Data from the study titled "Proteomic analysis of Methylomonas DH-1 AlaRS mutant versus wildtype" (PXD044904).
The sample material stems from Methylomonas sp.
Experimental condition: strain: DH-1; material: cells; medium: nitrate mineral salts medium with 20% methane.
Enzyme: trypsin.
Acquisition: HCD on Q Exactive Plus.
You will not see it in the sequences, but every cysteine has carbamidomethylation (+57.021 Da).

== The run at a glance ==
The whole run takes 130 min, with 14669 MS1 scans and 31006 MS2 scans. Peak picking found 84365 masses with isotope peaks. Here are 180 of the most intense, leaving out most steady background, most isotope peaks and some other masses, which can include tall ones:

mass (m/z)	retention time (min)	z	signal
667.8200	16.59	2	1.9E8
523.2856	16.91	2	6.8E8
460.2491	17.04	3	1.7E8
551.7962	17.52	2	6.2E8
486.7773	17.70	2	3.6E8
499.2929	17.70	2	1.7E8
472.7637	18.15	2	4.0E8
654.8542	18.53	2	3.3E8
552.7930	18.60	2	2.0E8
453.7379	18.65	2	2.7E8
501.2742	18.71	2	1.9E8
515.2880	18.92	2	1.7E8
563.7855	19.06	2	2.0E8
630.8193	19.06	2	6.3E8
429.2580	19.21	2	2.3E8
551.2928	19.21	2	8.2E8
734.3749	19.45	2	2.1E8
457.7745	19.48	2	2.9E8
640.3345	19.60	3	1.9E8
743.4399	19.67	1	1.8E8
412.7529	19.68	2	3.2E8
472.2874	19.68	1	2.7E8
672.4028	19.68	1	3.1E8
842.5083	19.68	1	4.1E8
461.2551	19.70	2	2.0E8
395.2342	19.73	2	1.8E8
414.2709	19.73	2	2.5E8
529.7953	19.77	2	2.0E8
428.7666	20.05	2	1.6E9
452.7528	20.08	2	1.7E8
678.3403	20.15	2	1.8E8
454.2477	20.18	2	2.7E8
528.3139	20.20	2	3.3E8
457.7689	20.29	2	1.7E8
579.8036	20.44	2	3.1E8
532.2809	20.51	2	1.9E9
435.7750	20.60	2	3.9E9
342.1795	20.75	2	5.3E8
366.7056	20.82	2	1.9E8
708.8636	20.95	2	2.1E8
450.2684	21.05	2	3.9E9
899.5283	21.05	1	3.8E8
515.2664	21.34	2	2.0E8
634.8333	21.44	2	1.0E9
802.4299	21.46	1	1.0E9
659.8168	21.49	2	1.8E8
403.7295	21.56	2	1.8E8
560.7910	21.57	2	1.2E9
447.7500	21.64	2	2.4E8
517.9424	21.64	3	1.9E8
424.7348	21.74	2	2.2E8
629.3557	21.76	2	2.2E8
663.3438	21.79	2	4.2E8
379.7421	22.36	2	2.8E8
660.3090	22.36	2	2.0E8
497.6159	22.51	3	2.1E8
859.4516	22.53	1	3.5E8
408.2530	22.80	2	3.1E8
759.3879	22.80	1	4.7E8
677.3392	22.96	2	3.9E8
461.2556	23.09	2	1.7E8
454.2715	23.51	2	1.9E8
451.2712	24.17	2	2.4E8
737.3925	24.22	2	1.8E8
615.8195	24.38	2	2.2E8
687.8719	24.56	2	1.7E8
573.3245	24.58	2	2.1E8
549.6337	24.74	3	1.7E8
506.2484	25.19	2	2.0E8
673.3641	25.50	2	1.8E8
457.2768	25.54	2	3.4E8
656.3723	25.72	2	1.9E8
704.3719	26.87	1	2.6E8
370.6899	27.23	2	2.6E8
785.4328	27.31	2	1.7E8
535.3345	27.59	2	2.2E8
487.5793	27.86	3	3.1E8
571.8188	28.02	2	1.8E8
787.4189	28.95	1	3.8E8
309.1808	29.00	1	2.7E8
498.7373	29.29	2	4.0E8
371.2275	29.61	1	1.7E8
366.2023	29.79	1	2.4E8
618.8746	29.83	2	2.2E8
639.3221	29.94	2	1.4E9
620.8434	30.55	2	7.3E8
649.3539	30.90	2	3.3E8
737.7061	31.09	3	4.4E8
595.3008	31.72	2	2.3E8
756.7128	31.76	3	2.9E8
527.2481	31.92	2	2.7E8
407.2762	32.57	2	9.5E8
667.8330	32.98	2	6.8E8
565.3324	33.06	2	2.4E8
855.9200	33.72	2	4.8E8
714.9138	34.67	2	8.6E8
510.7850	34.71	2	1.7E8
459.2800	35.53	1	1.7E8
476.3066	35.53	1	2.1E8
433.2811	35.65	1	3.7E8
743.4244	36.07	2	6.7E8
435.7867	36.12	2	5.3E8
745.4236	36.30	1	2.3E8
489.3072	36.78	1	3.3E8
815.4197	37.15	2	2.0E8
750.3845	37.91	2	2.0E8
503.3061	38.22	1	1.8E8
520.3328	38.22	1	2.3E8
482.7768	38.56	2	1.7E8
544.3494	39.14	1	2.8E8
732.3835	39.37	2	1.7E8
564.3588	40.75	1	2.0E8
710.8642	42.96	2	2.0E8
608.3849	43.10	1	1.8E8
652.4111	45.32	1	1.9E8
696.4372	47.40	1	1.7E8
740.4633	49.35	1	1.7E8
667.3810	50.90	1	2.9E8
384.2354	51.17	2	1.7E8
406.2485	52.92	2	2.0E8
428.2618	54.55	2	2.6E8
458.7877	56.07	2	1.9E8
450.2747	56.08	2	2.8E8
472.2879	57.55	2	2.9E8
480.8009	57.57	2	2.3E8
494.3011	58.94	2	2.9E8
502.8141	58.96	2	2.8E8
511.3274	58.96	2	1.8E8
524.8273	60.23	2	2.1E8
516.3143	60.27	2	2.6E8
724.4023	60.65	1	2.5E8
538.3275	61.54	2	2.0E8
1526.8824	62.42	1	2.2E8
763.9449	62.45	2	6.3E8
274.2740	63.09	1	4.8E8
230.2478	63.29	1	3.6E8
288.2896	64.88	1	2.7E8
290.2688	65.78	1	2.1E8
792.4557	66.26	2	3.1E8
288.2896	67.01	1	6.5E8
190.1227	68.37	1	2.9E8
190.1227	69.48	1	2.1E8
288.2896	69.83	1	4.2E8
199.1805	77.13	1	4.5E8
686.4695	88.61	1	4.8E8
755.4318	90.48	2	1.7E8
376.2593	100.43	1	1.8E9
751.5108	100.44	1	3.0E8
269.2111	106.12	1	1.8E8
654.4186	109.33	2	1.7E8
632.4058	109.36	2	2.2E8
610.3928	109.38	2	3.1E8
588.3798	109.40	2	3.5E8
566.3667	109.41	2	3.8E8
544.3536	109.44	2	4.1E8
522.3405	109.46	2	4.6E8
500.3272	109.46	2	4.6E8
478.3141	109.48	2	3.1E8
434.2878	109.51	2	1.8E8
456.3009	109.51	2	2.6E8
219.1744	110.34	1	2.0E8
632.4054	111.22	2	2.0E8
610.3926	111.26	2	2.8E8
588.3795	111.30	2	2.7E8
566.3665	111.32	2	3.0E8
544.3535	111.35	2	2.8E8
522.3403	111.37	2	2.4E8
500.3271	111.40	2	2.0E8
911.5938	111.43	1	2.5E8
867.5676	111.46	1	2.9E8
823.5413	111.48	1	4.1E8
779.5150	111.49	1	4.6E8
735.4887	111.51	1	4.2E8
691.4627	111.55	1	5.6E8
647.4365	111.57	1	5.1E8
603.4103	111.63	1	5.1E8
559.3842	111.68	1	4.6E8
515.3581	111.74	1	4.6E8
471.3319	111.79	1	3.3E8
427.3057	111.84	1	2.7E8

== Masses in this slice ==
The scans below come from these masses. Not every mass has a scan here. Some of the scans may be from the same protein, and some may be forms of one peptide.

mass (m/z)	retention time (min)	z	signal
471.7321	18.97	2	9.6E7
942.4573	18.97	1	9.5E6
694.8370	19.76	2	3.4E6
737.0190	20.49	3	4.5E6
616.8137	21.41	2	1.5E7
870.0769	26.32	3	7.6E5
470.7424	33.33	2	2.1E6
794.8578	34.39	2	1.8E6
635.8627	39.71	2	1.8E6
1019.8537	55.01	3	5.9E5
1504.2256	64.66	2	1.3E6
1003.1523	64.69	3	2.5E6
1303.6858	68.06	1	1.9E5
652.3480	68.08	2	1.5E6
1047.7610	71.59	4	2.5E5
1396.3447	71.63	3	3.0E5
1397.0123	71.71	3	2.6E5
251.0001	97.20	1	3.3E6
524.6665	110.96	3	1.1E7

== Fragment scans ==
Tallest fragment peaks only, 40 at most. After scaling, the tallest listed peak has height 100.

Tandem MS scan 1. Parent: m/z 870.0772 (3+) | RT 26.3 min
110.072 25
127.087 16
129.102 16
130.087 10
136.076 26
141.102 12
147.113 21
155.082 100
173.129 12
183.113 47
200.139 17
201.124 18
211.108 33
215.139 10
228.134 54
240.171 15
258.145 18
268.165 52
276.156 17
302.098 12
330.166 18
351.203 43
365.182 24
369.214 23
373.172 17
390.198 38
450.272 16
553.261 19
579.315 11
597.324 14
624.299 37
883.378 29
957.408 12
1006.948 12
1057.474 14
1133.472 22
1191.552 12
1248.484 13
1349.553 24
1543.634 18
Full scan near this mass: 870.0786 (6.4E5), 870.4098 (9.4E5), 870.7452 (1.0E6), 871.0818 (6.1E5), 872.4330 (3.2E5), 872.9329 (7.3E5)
Shortlist:
1. LNPGLTVEIQGHTDSYGSDAYNEK (confidence 99%)
Annotated peaks: y(1) +K 147.113 | y(2) +E 276.156 | y(3) +N 390.198 | y(4) +Y 553.261 | y(5) +A 624.299 | y(8) +GSD 883.378 | y(10) +SY 1133.472 | y(12) +TD 1349.553 | y(14) +GH 1543.634 | y(17)^2 +EIQ 957.408 | y(18)^2 +V 1006.948 | y(19)^2 +T 1057.474 | b(2) +LN 228.134 | y(1)-H2O 129.102 | y(1)-NH3 130.087 | y(2)-H2O 258.145 | y(3)-NH3 373.172 | b(2)-NH3 211.108 | b(4)-NH3 365.182 | b(6)-NH3 579.315 | a(2) 200.139 | int. PG-CO 127.087 | int. PG 155.082 | int. TV-CO 173.129 | int. TV-H2O 183.113 | int. TV 201.124 | int. LT 215.139 | int. PGL 268.165 | int. TVE 330.166 | int. PGLT 369.214 | int. PGLTVE 597.324 | imm. H 110.072 | imm. Y 136.076

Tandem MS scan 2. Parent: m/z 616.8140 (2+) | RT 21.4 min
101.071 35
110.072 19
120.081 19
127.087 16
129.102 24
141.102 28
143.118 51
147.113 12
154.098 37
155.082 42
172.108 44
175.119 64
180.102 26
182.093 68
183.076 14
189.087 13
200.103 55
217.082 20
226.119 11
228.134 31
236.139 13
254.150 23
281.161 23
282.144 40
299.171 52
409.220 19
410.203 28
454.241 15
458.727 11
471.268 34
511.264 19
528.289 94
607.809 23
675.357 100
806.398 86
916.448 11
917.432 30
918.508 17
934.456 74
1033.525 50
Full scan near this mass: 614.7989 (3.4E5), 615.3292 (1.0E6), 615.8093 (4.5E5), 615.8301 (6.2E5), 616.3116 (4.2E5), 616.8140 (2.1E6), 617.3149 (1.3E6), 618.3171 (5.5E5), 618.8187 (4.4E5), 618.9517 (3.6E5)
Shortlist:
1. QAVQMFGPAQR (confidence 99%)
Annotated peaks: y(1) +R 175.119 | y(4) +PAQ 471.268 | y(5) +G 528.289 | y(6) +F 675.357 | y(7) +M 806.398 | y(8) +Q 934.456 | y(9) +V 1033.525 | b(2) +QA 200.103 | b(3) +V 299.171 | y(4)-NH3 454.241 | y(5)-NH3 511.264 | y(8)-NH3 917.432 | b(2)-H2O 182.093 | b(2)-NH3 183.076 | b(3)-H2O 281.161 | b(3)-NH3 282.144 | b(4)-H2O 409.220 | b(4)-NH3 410.203 | a(1) 101.071 | a(2) 172.108 | prec-H2O^2 607.809 | int. GP-CO 127.087 | int. GP 155.082 | int. GPA 226.119 | int. VQ 228.134 | imm. F 120.081

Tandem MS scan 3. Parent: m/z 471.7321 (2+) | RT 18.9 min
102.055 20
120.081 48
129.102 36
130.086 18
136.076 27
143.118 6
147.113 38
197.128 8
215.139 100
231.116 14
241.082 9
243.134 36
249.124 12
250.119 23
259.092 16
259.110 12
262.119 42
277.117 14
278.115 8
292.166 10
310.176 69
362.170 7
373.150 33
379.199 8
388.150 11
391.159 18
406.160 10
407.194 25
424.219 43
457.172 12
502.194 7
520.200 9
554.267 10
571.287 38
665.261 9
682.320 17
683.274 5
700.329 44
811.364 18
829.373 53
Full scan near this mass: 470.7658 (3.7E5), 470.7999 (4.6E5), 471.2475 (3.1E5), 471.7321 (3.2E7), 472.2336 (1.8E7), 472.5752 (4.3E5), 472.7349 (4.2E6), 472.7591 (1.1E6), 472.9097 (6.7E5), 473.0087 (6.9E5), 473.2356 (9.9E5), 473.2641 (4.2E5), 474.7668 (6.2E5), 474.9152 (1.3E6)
Shortlist:
1. IEEFNYK (confidence 99%)
Annotated peaks: y(1) +K 147.113 | y(2) +Y 310.176 | y(3) +N 424.219 | y(4) +F 571.287 | y(5) +E 700.329 | y(6) +E 829.373 | b(2) +IE 243.134 | y(1)-H2O 129.102 | y(1)-NH3 130.086 | y(2)-H2O 292.166 | y(3)-NH3 407.194 | y(5)-H2O 682.320 | y(6)-H2O 811.364 | a(2) 215.139 | int. EE-H2O 241.082 | int. EF-CO 249.124 | int. NY-CO 250.119 | int. EE 259.092 | int. EF-H2O 259.110 | int. FN 262.119 | int. EF 277.117 | int. NY 278.115 | int. EFN-H2O 373.150 | int. EEF-H2O 388.150 | int. EFN 391.159 | int. EEF 406.160 | int. EEFN 520.200 | imm. E 102.055 | imm. F 120.081 | imm. Y 136.076

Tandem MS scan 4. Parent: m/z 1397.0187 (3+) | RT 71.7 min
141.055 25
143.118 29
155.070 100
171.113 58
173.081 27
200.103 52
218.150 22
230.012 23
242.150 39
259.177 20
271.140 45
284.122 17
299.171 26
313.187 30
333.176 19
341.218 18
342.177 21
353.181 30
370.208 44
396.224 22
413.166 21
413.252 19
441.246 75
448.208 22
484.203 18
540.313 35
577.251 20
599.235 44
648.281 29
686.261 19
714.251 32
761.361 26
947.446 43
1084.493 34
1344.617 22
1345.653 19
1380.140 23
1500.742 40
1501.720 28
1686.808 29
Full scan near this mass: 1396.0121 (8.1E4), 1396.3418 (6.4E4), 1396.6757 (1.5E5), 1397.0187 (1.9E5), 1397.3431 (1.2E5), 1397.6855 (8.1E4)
Shortlist:
1. AVAQAVADSVEDGTIPADEADDLFVSVGVFIHWLAEDDAK via the M+3 peak (confidence 90%)
Annotated peaks: y(2) +AK 218.150 | y(3) +D 333.176 | y(4) +D 448.208 | y(5) +E 577.251 | y(6) +A 648.281 | y(7) +L 761.361 | y(8) +W 947.446 | y(9) +H 1084.493 | y(13) 1500.742 | y(25)^2 1380.140 | b(2) +AV 171.113 | b(3) +A 242.150 | b(4) +Q 370.208 | b(5) +A 441.246 | b(6) +V 540.313 | b(4)-NH3 353.181 | a(2) 143.118 | a(5) 413.252 | int. AQ 200.103 | int. AQA 271.140 | int. PAD 284.122 | int. VAQ 299.171 | int. PADE 413.166 | int. PADEA 484.203

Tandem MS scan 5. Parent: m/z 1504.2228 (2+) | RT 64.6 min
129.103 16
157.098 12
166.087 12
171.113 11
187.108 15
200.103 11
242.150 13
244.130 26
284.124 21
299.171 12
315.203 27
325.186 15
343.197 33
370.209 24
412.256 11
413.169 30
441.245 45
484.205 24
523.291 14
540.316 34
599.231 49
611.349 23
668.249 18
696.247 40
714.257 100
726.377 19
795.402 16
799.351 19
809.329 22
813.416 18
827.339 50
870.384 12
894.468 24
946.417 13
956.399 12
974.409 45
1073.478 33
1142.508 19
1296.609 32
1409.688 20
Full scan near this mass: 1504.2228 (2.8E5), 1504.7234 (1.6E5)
Shortlist:
1. AVAQAVADSVEDGTIPADEADDLFVSVGVF (confidence 90%)
Annotated peaks: y(1) +F 166.087 | b(2) +AV 171.113 | b(3) +A 242.150 | b(4) +Q 370.209 | b(5) +A 441.245 | b(6) +V 540.316 | b(7) +A 611.349 | b(8) +D 726.377 | b(9) +S 813.416 | b(6)-NH3 523.291 | b(9)-H2O 795.402 | b(10)-H2O 894.468 | b(14)-H2O 1296.609 | b(15)-H2O 1409.688 | int. SVG 244.130 | int. PAD 284.124 | int. VAQ 299.171 | int. VSVG 343.197 | int. PADE 413.169 | int. PADEA 484.205 | int. PADEAD 599.231

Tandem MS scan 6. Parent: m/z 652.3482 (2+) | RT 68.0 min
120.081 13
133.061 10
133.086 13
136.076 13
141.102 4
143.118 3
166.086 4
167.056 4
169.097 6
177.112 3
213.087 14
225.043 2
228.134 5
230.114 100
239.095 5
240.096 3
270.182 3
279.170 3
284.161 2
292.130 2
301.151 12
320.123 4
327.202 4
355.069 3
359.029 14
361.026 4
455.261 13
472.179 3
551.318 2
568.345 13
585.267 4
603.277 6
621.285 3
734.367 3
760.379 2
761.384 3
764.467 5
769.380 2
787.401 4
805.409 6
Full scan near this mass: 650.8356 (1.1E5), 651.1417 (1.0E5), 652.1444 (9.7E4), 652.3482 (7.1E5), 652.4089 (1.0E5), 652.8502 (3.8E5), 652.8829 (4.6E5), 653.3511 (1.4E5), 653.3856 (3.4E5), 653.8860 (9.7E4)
Shortlist:
1. DGFSTLLAVVAPN (confidence 99%)
Annotated peaks: y(1) +N 133.061 | y(2) +P 230.114 | y(3) +A 301.151 | b(3) +DGF 320.123 | b(6) +STL 621.285 | b(7) +L 734.367 | b(8) +A 805.409 | y(2)-NH3 213.087 | b(6)-H2O 603.277 | b(8)-H2O 787.401 | a(3) 292.130 | int. AP-CO 141.102 | int. AP 169.097 | int. AVV 270.182 | imm. F 120.081

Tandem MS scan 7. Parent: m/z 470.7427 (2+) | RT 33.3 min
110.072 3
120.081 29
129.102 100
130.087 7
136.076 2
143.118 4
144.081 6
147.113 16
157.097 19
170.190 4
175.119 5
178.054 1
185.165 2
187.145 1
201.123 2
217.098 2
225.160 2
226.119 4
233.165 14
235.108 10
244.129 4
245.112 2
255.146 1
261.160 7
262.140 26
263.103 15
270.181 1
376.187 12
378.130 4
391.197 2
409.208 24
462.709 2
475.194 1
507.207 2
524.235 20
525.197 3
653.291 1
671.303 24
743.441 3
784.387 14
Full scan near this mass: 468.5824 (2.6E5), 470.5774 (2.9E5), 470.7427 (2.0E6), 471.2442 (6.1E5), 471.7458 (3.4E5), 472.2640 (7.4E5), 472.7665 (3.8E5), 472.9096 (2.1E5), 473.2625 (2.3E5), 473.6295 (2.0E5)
Shortlist:
1. GVLFDFDK (confidence 95%)
Annotated peaks: y(1) +K 147.113 | y(2) +D 262.140 | y(3) +F 409.208 | y(4) +D 524.235 | y(5) +F 671.303 | y(6) +L 784.387 | b(2) +GV 157.097 | b(3) +L 270.181 | y(1)-NH3 130.087 | y(2)-H2O 244.129 | y(2)-NH3 245.112 | y(3)-H2O 391.197 | y(4)-NH3 507.207 | y(5)-H2O 653.291 | a(2) 129.102 | int. LF-CO 233.165 | int. FD-CO 235.108 | int. LF 261.160 | int. FD 263.103 | int. LFD 376.187 | int. DFD 378.130 | int. FDFD 525.197 | imm. F 120.081

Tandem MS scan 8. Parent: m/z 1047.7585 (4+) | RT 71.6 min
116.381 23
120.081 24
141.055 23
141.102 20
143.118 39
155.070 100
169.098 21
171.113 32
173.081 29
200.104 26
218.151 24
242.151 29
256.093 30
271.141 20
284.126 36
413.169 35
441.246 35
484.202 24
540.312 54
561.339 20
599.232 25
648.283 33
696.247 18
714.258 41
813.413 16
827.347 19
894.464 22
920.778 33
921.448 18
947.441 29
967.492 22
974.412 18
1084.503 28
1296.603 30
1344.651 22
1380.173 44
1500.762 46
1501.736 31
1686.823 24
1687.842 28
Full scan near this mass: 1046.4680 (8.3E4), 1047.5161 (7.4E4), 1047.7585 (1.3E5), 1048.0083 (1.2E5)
Shortlist:
1. AVAQAVADSVEDGTIPADEADDLFVSVGVFIHWLAEDDAK via the M+2 peak (confidence 90%)
Annotated peaks: y(2) +AK 218.151 | y(6) 648.283 | y(8) +WL 947.441 | y(9) +H 1084.503 | y(11) +FI 1344.651 | y(13) +GV 1500.762 | y(15) +SV 1686.823 | y(25)^2 1380.173 | b(2) +AV 171.113 | b(3) +A 242.151 | b(5) +QA 441.246 | b(6) +V 540.312 | b(9) +ADS 813.413 | b(10)-H2O 894.464 | b(14)-H2O 1296.603 | a(2) 143.118 | int. PA-CO 141.102 | int. PA 169.098 | int. AQ 200.104 | int. AQA 271.141 | int. PAD 284.126 | int. PADE 413.169 | int. PADEA 484.202 | int. PADEAD 599.232 | imm. F 120.081

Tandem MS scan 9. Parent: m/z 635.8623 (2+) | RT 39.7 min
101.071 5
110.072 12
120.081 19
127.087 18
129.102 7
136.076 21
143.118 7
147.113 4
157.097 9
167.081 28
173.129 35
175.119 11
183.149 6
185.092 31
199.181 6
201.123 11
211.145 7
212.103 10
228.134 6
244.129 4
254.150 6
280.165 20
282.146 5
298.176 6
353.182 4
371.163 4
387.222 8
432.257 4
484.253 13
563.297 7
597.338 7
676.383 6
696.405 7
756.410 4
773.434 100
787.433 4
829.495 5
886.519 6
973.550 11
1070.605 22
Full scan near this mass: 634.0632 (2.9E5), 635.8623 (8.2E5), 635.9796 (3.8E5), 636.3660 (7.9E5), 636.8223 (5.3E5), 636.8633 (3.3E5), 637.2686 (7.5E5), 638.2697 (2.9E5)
Shortlist:
1. SIPSIPLMSGLR (confidence 99%)
Annotated peaks: y(1) +R 175.119 | y(4) +SGL 432.257 | y(5) +M 563.297 | y(6) +L 676.383 | y(7) +P 773.434 | y(7)^2 387.222 | y(8) +I 886.519 | y(9) +S 973.550 | y(10) +P 1070.605 | b(2) +SI 201.123 | b(3) +P 298.176 | y(7)-NH3 756.410 | b(3)-H2O 280.165 | a(2) 173.129 | int. PS-CO 157.097 | int. PS-H2O 167.081 | int. IP-CO 183.149 | int. PS 185.092 | int. IP 211.145

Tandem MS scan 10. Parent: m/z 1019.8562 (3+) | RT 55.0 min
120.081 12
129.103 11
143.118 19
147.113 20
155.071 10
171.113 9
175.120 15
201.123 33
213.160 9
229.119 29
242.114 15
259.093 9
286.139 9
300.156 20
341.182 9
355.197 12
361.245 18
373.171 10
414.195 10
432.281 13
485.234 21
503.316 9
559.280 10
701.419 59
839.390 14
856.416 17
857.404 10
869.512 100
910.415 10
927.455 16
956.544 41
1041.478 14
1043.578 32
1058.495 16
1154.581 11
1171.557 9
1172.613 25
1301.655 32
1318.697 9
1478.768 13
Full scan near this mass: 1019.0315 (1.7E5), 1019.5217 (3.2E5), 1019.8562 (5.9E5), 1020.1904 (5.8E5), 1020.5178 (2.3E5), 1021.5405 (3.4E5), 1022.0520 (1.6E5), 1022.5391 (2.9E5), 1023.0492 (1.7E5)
Shortlist:
1. DLANASGNIAMIVLSDGIEESSPAPTAATLK via the M+1 peak (confidence 99%)
Annotated peaks: y(1) +K 147.113 | y(3) +TL 361.245 | y(4) +A 432.281 | y(5) +A 503.316 | y(7) +PT 701.419 | y(9) +PA 869.512 | y(10) +S 956.544 | y(11) +S 1043.578 | y(12) +E 1172.613 | y(13) +E 1301.655 | b(2) +DL 229.119 | b(3) +A 300.156 | b(4) +N 414.195 | b(5) +A 485.234 | b(9) 856.416 | b(10) +A 927.455 | b(11) +M 1058.495 | y(1)-H2O 129.103 | b(9)-NH3 839.390 | b(10)-NH3 910.415 | b(11)-NH3 1041.478 | a(2) 201.123 | int. GI-CO 143.118 | int. GI 171.113 | int. IV 213.160 | int. EE 259.093 | int. DGI 286.139 | int. APTA 341.182 | int. LSDG 373.171

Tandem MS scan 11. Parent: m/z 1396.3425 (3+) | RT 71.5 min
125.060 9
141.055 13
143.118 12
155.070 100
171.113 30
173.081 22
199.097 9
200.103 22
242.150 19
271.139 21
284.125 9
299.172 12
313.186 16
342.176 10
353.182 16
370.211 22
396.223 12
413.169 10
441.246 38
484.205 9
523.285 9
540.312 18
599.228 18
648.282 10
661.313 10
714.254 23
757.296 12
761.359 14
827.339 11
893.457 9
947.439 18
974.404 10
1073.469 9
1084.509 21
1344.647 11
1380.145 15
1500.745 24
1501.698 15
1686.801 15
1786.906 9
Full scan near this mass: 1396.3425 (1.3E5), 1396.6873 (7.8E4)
Shortlist:
1. AVAQAVADSVEDGTIPADEADDLFVSVGVFIHWLAEDDAK via the M+1 peak (confidence 90%)
Annotated peaks: y(6) 648.282 | y(7) +L 761.359 | y(8) +W 947.439 | y(9) +H 1084.509 | y(11) +FI 1344.647 | y(13) +GV 1500.745 | y(16)^2 +VSV 893.457 | y(25)^2 1380.145 | b(2) +AV 171.113 | b(3) +A 242.150 | b(4) +Q 370.211 | b(5) +A 441.246 | b(6) +V 540.312 | b(4)-NH3 353.182 | b(6)-NH3 523.285 | a(2) 143.118 | int. AQ 200.103 | int. AQA 271.139 | int. PAD 284.125 | int. VAQ 299.172 | int. PADE 413.169 | int. PADEA 484.205 | int. PADEAD 599.228

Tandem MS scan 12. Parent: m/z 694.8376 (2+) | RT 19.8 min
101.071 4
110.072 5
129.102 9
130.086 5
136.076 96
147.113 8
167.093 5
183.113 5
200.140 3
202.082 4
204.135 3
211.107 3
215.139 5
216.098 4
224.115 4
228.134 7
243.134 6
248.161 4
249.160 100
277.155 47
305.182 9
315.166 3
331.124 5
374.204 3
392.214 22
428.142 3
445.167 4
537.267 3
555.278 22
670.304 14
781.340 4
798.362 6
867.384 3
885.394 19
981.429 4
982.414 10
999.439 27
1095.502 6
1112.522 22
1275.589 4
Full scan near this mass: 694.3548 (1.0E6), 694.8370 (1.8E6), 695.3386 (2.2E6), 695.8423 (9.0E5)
Shortlist:
1. IYLNSQDYSGTK (confidence 99%)
Annotated peaks: y(1) +K 147.113 | y(2) +T 248.161 | y(3) +G 305.182 | y(4) +S 392.214 | y(5) +Y 555.278 | y(6) +D 670.304 | y(7) +Q 798.362 | y(8) +S 885.394 | y(9) +N 999.439 | y(10) +L 1112.522 | y(11) +Y 1275.589 | b(2) +IY 277.155 | y(1)-H2O 129.102 | y(1)-NH3 130.086 | y(4)-H2O 374.204 | y(5)-H2O 537.267 | y(7)-NH3 781.340 | y(8)-H2O 867.384 | y(9)-H2O 981.429 | y(9)-NH3 982.414 | y(10)-NH3 1095.502 | a(2) 249.160 | int. LN-CO 200.140 | int. NS 202.082 | int. SQ 216.098 | int. LN 228.134 | int. LNS 315.166 | int. SQD 331.124 | int. NSQD 445.167 | imm. Q 101.071 | imm. Y 136.076

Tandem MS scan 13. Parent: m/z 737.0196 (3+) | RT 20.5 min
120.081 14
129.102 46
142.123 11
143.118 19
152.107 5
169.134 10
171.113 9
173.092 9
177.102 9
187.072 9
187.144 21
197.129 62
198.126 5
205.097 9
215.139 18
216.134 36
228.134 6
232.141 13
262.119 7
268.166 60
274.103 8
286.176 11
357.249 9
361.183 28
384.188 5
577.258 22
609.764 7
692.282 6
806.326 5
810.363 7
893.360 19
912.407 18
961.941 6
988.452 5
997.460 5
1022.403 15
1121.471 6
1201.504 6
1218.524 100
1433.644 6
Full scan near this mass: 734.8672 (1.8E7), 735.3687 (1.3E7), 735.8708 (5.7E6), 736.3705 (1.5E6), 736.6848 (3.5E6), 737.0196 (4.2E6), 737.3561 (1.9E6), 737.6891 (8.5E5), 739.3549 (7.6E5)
Shortlist:
1. LTAVGFGESKPVESNDTDEGR via the M+1 peak (confidence 99%)
Annotated peaks: y(2) +GR 232.141 | y(3) +E 361.183 | y(5) +TD 577.258 | y(6) +D 692.282 | y(7) +N 806.326 | y(8) +S 893.360 | y(9) +E 1022.403 | y(10) +V 1121.471 | y(11) +P 1218.524 | y(11)^2 609.764 | y(13) +SK 1433.644 | y(15)^2 +GE 810.363 | y(17)^2 +GF 912.407 | y(18)^2 +V 961.941 | y(19)^2 +A 997.460 | b(2) +LT 215.139 | b(3) +A 286.176 | y(11)-NH3 1201.504 | y(19)-H2O^2 988.452 | b(2)-H2O 197.129 | b(3)-H2O 268.166 | a(2) 187.144 | int. AV-CO 143.118 | int. AV 171.113 | int. TA 173.092 | int. GF-CO 177.102 | int. GE 187.072 | int. GF 205.097 | int. SK 216.134 | int. AVG 228.134 | int. GFG 262.119 | int. GES 274.103 | imm. F 120.081

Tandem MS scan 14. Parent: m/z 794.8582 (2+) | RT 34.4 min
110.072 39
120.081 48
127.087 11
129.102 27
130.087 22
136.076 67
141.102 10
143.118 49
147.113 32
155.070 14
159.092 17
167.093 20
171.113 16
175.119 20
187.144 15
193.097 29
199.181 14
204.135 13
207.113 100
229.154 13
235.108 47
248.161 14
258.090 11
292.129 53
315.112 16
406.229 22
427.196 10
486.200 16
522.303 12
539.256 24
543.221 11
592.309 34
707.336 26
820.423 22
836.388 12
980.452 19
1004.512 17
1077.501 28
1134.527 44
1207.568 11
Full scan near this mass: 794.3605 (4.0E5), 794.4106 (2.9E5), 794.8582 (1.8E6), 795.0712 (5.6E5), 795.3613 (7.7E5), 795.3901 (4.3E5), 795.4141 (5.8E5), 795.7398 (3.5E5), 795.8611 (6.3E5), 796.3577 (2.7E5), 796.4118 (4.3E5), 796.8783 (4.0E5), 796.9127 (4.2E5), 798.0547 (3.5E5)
Shortlist:
1. SFGYGPCLDWSATK (confidence 99%)
Annotated peaks: y(1) +K 147.113 | y(2) +T 248.161 | y(4) +SA 406.229 | y(5) +W 592.309 | y(6) +D 707.336 | y(7) +L 820.423 | y(8) +C 980.452 | y(9) +P 1077.501 | y(9)^2 539.256 | y(10) +G 1134.527 | b(2) +SF 235.108 | b(3) +G 292.129 | y(1)-H2O 129.102 | y(1)-NH3 130.087 | a(2) 207.113 | int. PC 258.090 | int. GPC 315.112 | int. PCLD 486.200 | imm. F 120.081 | imm. Y 136.076 | imm. W 159.092

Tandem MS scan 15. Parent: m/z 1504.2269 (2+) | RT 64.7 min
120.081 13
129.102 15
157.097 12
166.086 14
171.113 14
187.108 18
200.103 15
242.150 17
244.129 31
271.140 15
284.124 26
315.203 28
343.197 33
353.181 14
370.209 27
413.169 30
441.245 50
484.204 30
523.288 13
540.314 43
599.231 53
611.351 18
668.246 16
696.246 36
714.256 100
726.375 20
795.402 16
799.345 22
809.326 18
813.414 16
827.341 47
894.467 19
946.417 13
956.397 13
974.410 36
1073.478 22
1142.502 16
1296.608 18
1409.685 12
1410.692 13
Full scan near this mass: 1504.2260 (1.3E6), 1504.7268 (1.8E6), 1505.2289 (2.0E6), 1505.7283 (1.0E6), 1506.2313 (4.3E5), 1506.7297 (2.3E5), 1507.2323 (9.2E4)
The same precursor as scan 5 and at about the same time. Recurring here: that scan's b(3), b(4), b(5), b(6), b(7), b(8), b(9) and y(1).
Shortlist:
1. AVAQAVADSVEDGTIPADEADDLFVSVGVF (confidence 90%)
Annotated peaks: y(1) +F 166.086 | b(2) +AV 171.113 | b(3) +A 242.150 | b(4) +Q 370.209 | b(5) +A 441.245 | b(6) +V 540.314 | b(7) +A 611.351 | b(8) +D 726.375 | b(9) +S 813.414 | b(4)-NH3 353.181 | b(6)-NH3 523.288 | b(9)-H2O 795.402 | b(10)-H2O 894.467 | b(14)-H2O 1296.608 | b(15)-H2O 1409.685 | int. SVG 244.129 | int. AQA 271.140 | int. PAD 284.124 | int. VSVG 343.197 | int. PADE 413.169 | int. PADEA 484.204 | int. PADEAD 599.231 | imm. F 120.081 | b(15)-H2O M+1 1410.692

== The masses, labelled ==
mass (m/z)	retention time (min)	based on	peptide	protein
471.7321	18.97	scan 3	IEEFNYK	5,6,7,8-tetrahydromethanopterin hydro-lyase (A0A177N516)
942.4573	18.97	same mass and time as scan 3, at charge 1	IEEFNYK	5,6,7,8-tetrahydromethanopterin hydro-lyase (A0A177N516)
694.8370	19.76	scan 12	IYLNSQDYSGTK	Flagellar motor protein MotB (A0A177N711)
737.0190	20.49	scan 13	LTAVGFGESKPVESNDTDEGR via the M+1 peak	Flagellar motor protein MotB (A0A177N711)
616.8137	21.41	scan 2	QAVQMFGPAQR	5,6,7,8-tetrahydromethanopterin hydro-lyase (A0A177N516)
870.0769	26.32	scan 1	LNPGLTVEIQGHTDSYGSDAYNEK	Flagellar motor protein MotB (A0A177N711)
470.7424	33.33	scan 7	GVLFDFDK	Flagellar motor protein MotB (A0A177N711)
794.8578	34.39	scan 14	SFGYGPCLDWSATK	Flagellar motor protein MotB (A0A177N711)
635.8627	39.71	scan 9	SIPSIPLMSGLR	Flagellar motor protein MotB (A0A177N711)
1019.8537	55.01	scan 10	DLANASGNIAMIVLSDGIEESSPAPTAATLK via the M+1 peak	Flagellar motor protein MotB (A0A177N711)
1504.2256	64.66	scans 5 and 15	AVAQAVADSVEDGTIPADEADDLFVSVGVF	5,6,7,8-tetrahydromethanopterin hydro-lyase (A0A177N516)
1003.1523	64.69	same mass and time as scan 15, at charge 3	AVAQAVADSVEDGTIPADEADDLFVSVGVF	5,6,7,8-tetrahydromethanopterin hydro-lyase (A0A177N516)
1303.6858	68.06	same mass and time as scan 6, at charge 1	DGFSTLLAVVAPN	5,6,7,8-tetrahydromethanopterin hydro-lyase (A0A177N516)
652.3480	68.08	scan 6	DGFSTLLAVVAPN	5,6,7,8-tetrahydromethanopterin hydro-lyase (A0A177N516)
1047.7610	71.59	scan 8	AVAQAVADSVEDGTIPADEADDLFVSVGVFIHWLAEDDAK via the M+2 peak	5,6,7,8-tetrahydromethanopterin hydro-lyase (A0A177N516)
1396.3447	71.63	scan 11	AVAQAVADSVEDGTIPADEADDLFVSVGVFIHWLAEDDAK via the M+1 peak	5,6,7,8-tetrahydromethanopterin hydro-lyase (A0A177N516)
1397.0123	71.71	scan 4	AVAQAVADSVEDGTIPADEADDLFVSVGVFIHWLAEDDAK via the M+3 peak	5,6,7,8-tetrahydromethanopterin hydro-lyase (A0A177N516)
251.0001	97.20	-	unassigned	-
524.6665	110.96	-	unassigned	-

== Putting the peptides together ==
- Scans 1, 7, 9, 10, 12, 13 and 14: 7 peptides of Flagellar motor protein MotB (A1507_16215, A0A177N711, Methylomonas koyamae). These scans cover residues 64-75, 89-114, 153-183, 287-294, 314-337 and 360-380 of its 393 residues.
- Scans 2, 3, 4, 5, 6, 8, 11 and 15: 5 peptides of 5,6,7,8-tetrahydromethanopterin hydro-lyase (A1356_15645, A0A177N516, Methylomonas koyamae). These scans cover residues 47-59 and 79-136 of its 171 residues.